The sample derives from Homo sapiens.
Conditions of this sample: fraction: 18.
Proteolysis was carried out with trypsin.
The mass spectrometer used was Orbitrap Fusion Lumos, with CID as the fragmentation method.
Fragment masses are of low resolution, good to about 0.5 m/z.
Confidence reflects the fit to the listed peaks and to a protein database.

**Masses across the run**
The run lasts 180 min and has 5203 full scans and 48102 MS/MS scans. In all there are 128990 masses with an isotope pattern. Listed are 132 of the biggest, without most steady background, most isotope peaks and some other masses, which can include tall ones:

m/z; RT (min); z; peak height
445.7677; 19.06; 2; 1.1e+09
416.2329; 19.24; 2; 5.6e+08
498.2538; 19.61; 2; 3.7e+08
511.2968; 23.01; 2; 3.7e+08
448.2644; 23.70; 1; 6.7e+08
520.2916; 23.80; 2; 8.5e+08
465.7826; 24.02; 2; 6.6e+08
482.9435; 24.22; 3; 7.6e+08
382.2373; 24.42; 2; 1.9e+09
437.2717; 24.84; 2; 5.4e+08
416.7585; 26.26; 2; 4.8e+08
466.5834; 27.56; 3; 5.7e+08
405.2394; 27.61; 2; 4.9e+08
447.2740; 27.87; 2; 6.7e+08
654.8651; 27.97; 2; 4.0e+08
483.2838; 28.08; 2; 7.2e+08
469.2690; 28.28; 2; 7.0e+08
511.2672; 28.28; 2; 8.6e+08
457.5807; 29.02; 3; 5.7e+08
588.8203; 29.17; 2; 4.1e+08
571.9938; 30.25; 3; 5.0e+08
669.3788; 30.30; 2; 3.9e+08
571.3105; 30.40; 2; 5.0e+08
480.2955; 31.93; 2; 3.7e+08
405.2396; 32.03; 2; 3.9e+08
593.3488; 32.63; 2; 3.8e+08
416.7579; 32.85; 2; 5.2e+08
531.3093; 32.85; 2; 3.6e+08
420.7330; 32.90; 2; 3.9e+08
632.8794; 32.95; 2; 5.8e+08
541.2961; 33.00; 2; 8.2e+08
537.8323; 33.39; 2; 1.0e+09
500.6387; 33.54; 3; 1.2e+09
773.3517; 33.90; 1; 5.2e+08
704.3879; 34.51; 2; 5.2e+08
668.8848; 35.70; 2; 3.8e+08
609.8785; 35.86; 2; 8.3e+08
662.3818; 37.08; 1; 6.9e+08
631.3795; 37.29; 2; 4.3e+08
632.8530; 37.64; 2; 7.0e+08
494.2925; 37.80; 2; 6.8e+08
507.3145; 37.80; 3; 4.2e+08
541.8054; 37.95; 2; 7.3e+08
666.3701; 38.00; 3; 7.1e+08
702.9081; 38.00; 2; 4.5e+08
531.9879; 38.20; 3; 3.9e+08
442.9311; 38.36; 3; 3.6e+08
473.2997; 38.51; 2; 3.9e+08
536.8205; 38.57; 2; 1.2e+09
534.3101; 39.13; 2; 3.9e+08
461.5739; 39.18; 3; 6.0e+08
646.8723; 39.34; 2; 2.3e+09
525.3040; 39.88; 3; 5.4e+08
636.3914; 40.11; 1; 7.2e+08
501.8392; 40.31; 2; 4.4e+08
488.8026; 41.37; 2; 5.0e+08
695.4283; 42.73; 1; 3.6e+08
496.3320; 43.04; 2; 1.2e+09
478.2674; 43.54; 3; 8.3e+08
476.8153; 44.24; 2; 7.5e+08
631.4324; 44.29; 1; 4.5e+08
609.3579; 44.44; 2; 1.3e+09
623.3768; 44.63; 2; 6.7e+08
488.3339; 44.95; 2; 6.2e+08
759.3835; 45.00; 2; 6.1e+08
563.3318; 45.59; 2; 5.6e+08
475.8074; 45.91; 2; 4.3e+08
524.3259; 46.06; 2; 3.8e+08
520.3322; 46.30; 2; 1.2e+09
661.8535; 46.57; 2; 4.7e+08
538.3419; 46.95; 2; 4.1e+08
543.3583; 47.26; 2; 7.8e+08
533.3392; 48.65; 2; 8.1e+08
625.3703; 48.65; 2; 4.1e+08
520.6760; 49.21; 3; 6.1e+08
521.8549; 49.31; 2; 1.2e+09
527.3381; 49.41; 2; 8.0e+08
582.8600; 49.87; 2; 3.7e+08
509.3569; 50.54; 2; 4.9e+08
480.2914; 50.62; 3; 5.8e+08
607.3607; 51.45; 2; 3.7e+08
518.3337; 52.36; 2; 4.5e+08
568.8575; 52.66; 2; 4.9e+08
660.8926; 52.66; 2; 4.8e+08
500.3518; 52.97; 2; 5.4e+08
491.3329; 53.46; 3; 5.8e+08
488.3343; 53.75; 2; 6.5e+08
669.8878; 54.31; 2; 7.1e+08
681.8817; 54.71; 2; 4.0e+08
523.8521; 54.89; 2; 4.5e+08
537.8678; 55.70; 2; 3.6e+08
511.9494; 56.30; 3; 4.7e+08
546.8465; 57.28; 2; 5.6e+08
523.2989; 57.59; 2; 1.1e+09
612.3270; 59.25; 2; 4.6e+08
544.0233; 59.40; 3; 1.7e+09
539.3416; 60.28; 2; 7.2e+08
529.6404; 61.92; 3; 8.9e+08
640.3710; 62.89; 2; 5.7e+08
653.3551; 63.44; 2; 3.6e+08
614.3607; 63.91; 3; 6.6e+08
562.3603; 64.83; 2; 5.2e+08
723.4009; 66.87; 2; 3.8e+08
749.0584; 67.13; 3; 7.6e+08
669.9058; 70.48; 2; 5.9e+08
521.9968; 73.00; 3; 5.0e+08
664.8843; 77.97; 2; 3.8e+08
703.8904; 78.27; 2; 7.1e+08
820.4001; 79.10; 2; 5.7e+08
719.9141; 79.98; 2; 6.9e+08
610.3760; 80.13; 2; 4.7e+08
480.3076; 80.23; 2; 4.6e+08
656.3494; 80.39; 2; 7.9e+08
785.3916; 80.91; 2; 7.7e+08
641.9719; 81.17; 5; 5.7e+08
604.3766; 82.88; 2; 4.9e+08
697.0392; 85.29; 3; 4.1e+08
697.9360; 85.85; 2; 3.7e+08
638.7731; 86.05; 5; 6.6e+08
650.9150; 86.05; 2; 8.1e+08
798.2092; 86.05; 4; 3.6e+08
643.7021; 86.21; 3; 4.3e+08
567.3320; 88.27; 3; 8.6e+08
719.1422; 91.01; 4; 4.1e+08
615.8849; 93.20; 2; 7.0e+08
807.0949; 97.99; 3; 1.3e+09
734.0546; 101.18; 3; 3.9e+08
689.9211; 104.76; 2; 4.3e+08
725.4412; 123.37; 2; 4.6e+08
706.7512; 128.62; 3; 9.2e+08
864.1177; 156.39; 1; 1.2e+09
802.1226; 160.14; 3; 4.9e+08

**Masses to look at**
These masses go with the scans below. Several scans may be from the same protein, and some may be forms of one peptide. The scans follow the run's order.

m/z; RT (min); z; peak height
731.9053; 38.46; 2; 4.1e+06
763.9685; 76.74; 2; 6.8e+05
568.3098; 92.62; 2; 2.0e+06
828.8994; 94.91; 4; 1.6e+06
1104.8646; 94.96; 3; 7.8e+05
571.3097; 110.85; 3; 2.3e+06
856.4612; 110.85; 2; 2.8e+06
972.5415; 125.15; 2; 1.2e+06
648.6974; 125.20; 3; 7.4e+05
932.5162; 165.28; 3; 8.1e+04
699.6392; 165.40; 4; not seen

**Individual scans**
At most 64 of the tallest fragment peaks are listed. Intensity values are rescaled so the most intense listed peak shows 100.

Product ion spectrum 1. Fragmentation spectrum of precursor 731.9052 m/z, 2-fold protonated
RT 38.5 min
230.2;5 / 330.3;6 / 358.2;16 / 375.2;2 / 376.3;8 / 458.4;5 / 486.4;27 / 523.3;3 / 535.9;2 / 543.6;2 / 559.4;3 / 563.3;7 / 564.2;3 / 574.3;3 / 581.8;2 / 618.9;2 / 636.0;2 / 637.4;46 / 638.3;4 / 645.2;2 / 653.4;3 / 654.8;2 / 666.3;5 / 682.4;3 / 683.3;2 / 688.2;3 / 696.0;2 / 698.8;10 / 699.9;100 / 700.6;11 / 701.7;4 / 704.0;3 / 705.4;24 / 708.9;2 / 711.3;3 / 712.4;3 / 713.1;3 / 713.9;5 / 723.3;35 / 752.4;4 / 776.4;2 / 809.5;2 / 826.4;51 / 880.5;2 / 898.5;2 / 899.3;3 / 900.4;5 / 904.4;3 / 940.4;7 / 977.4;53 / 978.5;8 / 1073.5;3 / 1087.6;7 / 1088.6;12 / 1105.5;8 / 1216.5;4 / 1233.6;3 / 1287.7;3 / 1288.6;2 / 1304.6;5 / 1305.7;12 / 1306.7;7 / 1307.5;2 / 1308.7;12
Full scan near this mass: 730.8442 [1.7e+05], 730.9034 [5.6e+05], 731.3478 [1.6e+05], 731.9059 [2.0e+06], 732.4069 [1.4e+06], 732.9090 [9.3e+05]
Ion assignments:
977.4 y(6)
826.4 b(5)
637.4 y(3)
723.3 precursor-H2O²⁺
486.4 b(2)
358.2 b(1)
1088.6 y(7)-NH3
978.5 y(6) 13C
1105.5 y(7)
376.3 y(1)
940.4 b(6)
330.3 a(1)
458.4 a(2)
752.4 y(4)
638.3 y(3) 13C
711.3 b(4)
523.3 y(2)
880.5 y(5)
809.5 b(5)-NH3
Sequence: (+229.16)-QQPQDNFK(+229.16) (99%)
Source protein: Selenocysteine insertion sequence-binding protein 2 (SECISBP2, Q96T21)

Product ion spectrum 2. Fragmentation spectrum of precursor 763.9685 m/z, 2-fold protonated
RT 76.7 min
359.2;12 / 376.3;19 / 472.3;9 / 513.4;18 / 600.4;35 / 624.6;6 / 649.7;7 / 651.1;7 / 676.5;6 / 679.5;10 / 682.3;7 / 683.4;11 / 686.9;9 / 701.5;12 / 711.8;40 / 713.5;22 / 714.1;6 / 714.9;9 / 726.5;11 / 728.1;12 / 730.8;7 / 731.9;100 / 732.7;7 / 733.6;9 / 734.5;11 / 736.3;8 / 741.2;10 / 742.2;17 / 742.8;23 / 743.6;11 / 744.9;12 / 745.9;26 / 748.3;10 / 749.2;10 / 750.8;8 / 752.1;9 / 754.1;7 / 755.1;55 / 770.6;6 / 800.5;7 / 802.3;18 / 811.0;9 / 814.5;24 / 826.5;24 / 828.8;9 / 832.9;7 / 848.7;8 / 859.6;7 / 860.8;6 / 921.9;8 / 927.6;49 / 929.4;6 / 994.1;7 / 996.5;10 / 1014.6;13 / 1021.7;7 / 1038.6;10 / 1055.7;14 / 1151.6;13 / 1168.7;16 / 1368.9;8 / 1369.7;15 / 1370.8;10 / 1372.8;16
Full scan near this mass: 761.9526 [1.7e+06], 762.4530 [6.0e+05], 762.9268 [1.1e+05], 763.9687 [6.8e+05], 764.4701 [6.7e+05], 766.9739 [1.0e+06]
Ion assignments:
755.1 precursor-H2O²⁺
927.6 y(6)
600.4 y(3) or b(3)
826.5 y(5)
814.5 b(5)
713.5 y(4)
376.3 y(1)
513.4 y(2)
1168.7 y(8)
1055.7 y(7)
1014.6 b(7)
1151.6 b(8)
359.2 b(1)
701.5 b(4)
683.4 b(4)-H2O
996.5 b(7)-H2O
1038.6 y(7)-NH3
472.3 b(2)
Sequence: (+229.16)-EIQTLLSHK(+229.16) (99%)
Source protein: Nucleolar protein 14 (NOP14, P78316)

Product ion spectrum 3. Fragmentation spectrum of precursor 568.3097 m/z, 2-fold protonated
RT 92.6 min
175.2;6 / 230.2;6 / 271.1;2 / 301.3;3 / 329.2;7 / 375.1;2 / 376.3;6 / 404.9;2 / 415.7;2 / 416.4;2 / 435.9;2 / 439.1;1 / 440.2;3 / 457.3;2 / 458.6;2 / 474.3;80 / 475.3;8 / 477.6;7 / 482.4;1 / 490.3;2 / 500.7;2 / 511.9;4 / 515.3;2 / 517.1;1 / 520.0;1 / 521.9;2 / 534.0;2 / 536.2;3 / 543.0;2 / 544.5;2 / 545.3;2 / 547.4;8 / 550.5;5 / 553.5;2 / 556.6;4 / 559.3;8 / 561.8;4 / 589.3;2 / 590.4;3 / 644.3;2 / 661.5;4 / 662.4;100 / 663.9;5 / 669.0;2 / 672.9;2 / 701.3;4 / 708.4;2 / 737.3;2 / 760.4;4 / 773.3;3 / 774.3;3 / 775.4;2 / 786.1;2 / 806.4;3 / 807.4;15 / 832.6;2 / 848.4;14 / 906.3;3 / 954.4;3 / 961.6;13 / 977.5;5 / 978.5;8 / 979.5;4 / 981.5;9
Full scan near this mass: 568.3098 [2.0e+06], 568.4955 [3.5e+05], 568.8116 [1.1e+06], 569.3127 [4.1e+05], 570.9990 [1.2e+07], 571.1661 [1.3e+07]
Ion assignments:
662.4 b(4)
474.3 y(3)
807.4 y(6)
848.4 b(5)
961.6 b(6)
547.4 b(3)
559.3 precursor-H2O²⁺
475.3 y(3) 13C
329.2 b(1)
175.2 y(1)
301.3 a(1)
271.1 y(2)-NH3
589.3 y(4)
Sequence: (+229.16)-VSMDWLR (99%)
Source protein: Nonsense-mediated mRNA decay factor SMG7 (SMG7, Q92540)

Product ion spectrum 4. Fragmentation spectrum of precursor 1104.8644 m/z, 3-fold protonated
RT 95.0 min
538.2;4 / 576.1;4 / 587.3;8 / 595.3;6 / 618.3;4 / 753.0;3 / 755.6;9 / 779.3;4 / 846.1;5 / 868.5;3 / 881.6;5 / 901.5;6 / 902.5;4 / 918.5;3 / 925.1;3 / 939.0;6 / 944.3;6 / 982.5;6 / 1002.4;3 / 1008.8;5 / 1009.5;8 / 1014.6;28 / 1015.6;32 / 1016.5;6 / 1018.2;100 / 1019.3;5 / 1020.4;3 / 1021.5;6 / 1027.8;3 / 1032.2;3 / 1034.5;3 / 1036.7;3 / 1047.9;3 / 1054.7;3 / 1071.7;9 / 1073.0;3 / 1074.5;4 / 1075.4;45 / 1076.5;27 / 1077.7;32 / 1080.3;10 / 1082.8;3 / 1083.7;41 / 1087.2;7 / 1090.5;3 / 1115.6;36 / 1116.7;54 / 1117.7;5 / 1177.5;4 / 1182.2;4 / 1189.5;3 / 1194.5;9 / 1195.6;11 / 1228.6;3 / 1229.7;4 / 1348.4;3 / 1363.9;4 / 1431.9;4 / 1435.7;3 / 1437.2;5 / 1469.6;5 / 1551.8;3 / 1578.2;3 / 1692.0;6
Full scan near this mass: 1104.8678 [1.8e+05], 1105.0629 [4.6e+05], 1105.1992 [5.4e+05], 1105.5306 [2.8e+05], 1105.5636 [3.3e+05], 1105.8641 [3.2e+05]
Ion assignments:
755.6 y(4)
587.3 b(1)
881.6 b(11)²⁺
1177.5 y(18)²⁺
618.3 y(3)
1074.5 b(5)
1551.8 y(11)
1189.5 b(6)
868.5 y(5)
753.0 b(8)²⁺
1090.5 y(7)
Sequence: (+229.16)-K(+229.16)PDC(+57.02)DDWESGLNAM(+15.99)EC(+47.98)ALHLEK(+229.16) (40%); or anything else (60%)
Source protein: Ferritin heavy chain (FTH1, P02794), if the peptide is right

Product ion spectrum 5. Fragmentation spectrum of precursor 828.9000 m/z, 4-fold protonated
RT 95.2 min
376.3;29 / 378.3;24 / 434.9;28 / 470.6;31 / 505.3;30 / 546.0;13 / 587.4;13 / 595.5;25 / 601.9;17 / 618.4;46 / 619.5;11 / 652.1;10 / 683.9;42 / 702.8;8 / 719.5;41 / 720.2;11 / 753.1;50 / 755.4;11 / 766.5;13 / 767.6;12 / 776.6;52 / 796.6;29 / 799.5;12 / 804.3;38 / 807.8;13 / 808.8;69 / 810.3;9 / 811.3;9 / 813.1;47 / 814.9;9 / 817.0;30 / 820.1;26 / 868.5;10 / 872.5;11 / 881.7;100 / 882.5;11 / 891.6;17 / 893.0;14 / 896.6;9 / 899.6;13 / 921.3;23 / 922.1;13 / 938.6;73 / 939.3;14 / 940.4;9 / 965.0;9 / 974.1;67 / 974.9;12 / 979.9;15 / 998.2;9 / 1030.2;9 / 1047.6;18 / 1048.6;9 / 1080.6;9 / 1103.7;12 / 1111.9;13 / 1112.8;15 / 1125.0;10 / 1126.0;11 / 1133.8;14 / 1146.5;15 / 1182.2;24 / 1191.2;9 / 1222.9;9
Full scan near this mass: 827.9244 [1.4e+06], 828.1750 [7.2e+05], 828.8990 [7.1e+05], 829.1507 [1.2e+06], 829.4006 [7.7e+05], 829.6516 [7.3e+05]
Ion assignments:
881.7 b(11)²⁺
938.6 b(12)²⁺
974.1 b(13)²⁺
776.6 y(11)²⁺
753.1 b(8)²⁺
618.4 y(3)
683.9 y(9)²⁺
719.5 y(10)²⁺
470.6 y(6)²⁺
505.3 y(2)
376.3 y(1)
796.6 b(9)²⁺
434.9 y(5)²⁺
595.5 b(6)²⁺
378.3 y(4)²⁺
1047.6 b(14)²⁺
1111.9 b(15)²⁺
546.0 y(7)²⁺
587.4 b(1)
799.5 b(3)
619.5 y(3) 13C
755.4 y(4)
868.5 y(5)
Sequence: (+229.16)-K(+229.16)PDC(+57.02)DDWESGLNAM(+15.99)EC(+47.98)ALHLEK(+229.16) (90%)
Source protein: Ferritin heavy chain (FTH1, P02794)

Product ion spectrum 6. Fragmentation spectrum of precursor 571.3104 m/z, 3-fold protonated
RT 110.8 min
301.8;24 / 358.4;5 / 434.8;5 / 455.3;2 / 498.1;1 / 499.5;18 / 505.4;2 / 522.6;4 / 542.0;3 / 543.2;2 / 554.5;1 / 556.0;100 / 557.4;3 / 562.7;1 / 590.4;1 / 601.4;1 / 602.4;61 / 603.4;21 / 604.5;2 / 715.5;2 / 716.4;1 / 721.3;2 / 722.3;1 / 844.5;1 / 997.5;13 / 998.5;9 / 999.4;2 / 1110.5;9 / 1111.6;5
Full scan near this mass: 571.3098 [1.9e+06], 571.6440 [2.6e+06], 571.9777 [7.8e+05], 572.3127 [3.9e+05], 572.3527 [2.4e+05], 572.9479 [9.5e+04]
Ion assignments:
556.0 b(7)²⁺
602.4 y(3)
301.8 y(3)²⁺
603.4 y(3) 13C
499.5 b(6)²⁺
997.5 b(6)
998.5 b(6) 13C
1110.5 b(7)
358.4 y(4)²⁺
1111.6 b(7) 13C
434.8 b(5)²⁺
505.4 y(2)
721.3 b(4)
715.5 y(4)
844.5 y(5)
722.3 b(4) 13C
716.4 y(4) 13C
590.4 b(3)
Sequence: (+229.16)-SLC(+57.02)MFEIPK(+229.16)E (99%)
Source protein: Mediator of RNA polymerase II transcription subunit 9 (MED9, Q9NWA0)

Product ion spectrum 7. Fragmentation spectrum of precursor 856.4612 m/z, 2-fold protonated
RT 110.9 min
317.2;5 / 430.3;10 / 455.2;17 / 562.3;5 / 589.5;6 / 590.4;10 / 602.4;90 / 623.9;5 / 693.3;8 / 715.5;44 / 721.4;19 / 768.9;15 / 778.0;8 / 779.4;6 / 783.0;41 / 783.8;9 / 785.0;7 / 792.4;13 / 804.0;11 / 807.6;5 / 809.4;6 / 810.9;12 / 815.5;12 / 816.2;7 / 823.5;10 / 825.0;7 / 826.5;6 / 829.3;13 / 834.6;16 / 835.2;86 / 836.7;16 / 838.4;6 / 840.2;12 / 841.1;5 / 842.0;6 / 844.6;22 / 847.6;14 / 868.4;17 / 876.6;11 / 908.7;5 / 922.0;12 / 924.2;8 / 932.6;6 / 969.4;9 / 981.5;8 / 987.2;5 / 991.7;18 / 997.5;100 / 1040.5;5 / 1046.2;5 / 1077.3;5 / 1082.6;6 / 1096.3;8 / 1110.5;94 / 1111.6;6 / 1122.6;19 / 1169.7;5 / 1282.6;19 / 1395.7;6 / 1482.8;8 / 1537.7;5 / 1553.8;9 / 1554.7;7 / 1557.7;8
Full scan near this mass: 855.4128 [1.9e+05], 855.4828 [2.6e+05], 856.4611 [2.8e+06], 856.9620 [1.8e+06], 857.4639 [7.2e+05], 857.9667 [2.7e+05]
Same neutral mass as scan 6, at another charge and at about the same time. Shared peaks include scan 6's b(3), b(4), b(6), b(7), y(3), y(4) and y(5).
Ion assignments:
997.5 b(6)
1110.5 b(7)
602.4 y(3)
715.5 y(4)
783.0 b(9)²⁺
844.6 y(5)
721.4 b(4)
1122.6 y(7)
1282.6 y(8)
991.7 y(6)
868.4 b(5)
847.6 precursor-H2O²⁺
430.3 b(2)
590.4 b(3)
693.3 a(4)
826.5 y(5)-H2O
1395.7 y(9)
1082.6 a(7)
1111.6 b(7) 13C
317.2 b(1)
562.3 a(3)
Sequence: (+229.16)-SLC(+57.02)MFEIPK(+229.16)E (99%)
Source protein: Mediator of RNA polymerase II transcription subunit 9 (MED9, Q9NWA0)

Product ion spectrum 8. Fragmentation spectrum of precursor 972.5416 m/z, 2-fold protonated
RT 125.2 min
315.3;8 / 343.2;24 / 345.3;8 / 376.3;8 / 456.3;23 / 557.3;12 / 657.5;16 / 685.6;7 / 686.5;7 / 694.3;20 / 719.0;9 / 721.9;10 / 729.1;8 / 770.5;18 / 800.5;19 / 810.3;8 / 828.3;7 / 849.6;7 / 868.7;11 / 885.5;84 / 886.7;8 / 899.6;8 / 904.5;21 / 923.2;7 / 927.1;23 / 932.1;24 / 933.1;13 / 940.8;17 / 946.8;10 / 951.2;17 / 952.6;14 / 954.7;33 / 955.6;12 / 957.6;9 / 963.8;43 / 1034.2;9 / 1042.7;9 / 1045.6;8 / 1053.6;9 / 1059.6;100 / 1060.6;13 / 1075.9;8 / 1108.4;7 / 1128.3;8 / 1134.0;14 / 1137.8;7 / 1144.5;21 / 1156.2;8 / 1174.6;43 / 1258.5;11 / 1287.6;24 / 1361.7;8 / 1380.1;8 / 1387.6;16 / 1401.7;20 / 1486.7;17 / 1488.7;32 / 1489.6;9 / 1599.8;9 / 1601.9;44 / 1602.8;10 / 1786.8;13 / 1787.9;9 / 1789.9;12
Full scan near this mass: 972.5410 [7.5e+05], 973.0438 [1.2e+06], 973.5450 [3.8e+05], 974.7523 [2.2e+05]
Ion assignments:
1059.6 y(9)
885.5 b(6)
1601.9 y(14)
1174.6 y(10)
963.8 precursor-H2O²⁺
1488.7 y(13)
343.2 b(1)
1287.6 y(11)
456.3 b(2)
1144.5 b(8)
1401.7 y(12)
800.5 y(7)
770.5 b(5)
1486.7 b(11)
657.5 b(4)
1387.6 b(10)
1060.6 y(9) 13C
557.3 y(5)
1602.8 y(14) 13C
1599.8 b(12)
1489.6 y(13) 13C
345.3 y(3)
315.3 a(1)
886.7 b(6) 13C
1045.6 b(7)
899.6 y(8)
686.5 y(6)
Sequence: (+229.16)-IISNLDC(+57.02)VNEVIGIR (99%)
Source protein: Serine/threonine-protein phosphatase 2A 65 kDa regulatory subunit A alpha isoform (PPP2R1A, P30153) (or a close relative)

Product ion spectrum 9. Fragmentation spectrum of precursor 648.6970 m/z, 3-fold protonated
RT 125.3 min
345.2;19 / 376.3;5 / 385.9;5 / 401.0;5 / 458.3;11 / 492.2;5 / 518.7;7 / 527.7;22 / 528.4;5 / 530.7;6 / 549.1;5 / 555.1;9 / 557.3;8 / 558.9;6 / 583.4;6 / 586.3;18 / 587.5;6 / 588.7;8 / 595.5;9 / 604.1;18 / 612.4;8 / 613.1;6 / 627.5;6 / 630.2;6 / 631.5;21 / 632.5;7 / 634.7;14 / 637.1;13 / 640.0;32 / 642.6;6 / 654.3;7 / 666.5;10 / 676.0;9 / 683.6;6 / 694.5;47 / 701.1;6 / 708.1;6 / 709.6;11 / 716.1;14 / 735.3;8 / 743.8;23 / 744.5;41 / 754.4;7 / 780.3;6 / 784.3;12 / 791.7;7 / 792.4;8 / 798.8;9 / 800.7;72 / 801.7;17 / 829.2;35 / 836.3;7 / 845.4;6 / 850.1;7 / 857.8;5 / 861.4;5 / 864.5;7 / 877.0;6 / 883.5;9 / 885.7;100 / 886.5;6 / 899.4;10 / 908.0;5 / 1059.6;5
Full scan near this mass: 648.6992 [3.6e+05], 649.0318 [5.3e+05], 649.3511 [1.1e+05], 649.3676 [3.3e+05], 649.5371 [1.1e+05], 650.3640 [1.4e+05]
Same neutral mass as scan 8, at another charge and at about the same time. Recurring here: that scan's y(3), y(5), y(8) and y(9).
Ion assignments:
885.7 b(14)²⁺ or b(6)
800.7 b(12)²⁺
694.5 b(10)²⁺
829.2 b(13)²⁺
743.8 b(11)²⁺
345.2 y(3)
458.3 y(4)
899.4 y(8)
557.3 y(5)
1059.6 y(9)
Sequence: (+229.16)-IISNLDC(+57.02)VNEVIGIR (99%)
Source protein: Serine/threonine-protein phosphatase 2A 65 kDa regulatory subunit A alpha isoform (PPP2R1A, P30153) (or a close relative)

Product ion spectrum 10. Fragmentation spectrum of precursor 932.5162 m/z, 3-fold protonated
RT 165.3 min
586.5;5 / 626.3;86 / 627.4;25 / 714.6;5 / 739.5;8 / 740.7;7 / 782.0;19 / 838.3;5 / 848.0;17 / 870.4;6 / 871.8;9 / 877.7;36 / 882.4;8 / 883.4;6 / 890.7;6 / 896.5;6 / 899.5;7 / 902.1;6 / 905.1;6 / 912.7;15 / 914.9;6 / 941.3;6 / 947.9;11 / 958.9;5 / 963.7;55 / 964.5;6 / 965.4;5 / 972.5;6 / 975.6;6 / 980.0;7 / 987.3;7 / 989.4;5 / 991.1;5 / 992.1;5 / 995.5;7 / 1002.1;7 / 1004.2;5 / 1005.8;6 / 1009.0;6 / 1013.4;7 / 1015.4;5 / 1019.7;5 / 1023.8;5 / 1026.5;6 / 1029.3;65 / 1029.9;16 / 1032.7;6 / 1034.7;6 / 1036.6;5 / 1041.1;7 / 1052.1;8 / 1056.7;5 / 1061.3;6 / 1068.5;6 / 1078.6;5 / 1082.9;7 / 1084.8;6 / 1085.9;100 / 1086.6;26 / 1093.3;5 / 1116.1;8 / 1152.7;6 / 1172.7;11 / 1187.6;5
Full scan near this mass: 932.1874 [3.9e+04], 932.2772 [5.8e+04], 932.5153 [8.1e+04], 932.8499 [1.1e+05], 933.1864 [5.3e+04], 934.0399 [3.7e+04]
Ion assignments:
1085.9 b(18)²⁺ or b(8)
626.3 y(5)
1029.3 b(17)²⁺
963.7 b(16)²⁺
627.4 y(5) 13C
912.7 y(16)²⁺
871.8 b(14)²⁺
739.5 y(6)
972.5 b(7)
870.4 y(7)
Sequence: (+229.16)-AALIM(+15.99)QVLQLTADQIAMLPPEQR (90%)
Source protein: Cleavage stimulation factor subunit 2 (CSTF2, P33240) (or a close relative)

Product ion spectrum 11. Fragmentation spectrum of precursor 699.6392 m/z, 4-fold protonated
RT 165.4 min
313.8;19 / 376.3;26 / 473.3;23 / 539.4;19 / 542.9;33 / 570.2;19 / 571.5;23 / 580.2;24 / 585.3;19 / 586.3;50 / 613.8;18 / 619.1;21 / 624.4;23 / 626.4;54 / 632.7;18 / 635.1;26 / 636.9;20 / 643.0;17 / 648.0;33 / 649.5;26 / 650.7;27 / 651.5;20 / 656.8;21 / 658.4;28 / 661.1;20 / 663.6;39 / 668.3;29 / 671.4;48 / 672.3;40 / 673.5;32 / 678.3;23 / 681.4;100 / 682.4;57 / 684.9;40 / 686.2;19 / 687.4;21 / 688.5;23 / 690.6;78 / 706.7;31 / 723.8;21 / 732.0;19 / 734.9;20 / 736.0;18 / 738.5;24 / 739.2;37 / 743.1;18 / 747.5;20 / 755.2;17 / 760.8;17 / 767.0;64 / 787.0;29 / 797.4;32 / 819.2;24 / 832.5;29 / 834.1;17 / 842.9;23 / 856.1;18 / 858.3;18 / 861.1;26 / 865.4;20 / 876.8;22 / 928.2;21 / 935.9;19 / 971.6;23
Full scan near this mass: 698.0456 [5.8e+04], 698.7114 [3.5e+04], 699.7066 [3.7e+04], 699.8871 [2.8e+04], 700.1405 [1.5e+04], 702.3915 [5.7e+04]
Ion assignments:
626.4 y(5)
684.9 y(12)²⁺
739.2 y(6)
649.5 y(11)²⁺
928.2 b(15)²⁺
313.8 y(5)²⁺
856.1 y(15)²⁺
Sequence: (+229.16)-AALIM(+15.99)QVLQLTADQIAMLPPEQR (65%); or anything else (35%)
Source protein: Cleavage stimulation factor subunit 2 (CSTF2, P33240) (or a close relative), if the peptide is right

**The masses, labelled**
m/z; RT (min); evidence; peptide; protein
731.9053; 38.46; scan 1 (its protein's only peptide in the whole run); (+229.16)-QQPQDNFK(+229.16); SECISBP2 (rests on one peptide)
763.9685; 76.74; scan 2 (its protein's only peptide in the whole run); (+229.16)-EIQTLLSHK(+229.16); NOP14 (rests on one peptide)
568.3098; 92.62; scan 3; (+229.16)-VSMDWLR; SMG7
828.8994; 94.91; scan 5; (+229.16)-K(+229.16)PDC(+57.02)DDWESGLNAM(+15.99)EC(+47.98)ALHLEK(+229.16); FTH1
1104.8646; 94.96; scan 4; (+229.16)-K(+229.16)PDC(+57.02)DDWESGLNAM(+15.99)EC(+47.98)ALHLEK(+229.16) (only a guess); FTH1, if the peptide is right
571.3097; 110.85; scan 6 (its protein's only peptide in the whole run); (+229.16)-SLC(+57.02)MFEIPK(+229.16)E; MED9 (rests on one peptide)
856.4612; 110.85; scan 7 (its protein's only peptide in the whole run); (+229.16)-SLC(+57.02)MFEIPK(+229.16)E; MED9 (rests on one peptide)
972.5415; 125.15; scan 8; (+229.16)-IISNLDC(+57.02)VNEVIGIR; PPP2R1A (or a close relative)
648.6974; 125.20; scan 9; (+229.16)-IISNLDC(+57.02)VNEVIGIR; PPP2R1A (or a close relative)
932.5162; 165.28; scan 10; (+229.16)-AALIM(+15.99)QVLQLTADQIAMLPPEQR; CSTF2 (or a close relative)
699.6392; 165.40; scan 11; (+229.16)-AALIM(+15.99)QVLQLTADQIAMLPPEQR (uncertain); CSTF2 (or a close relative), if the peptide is right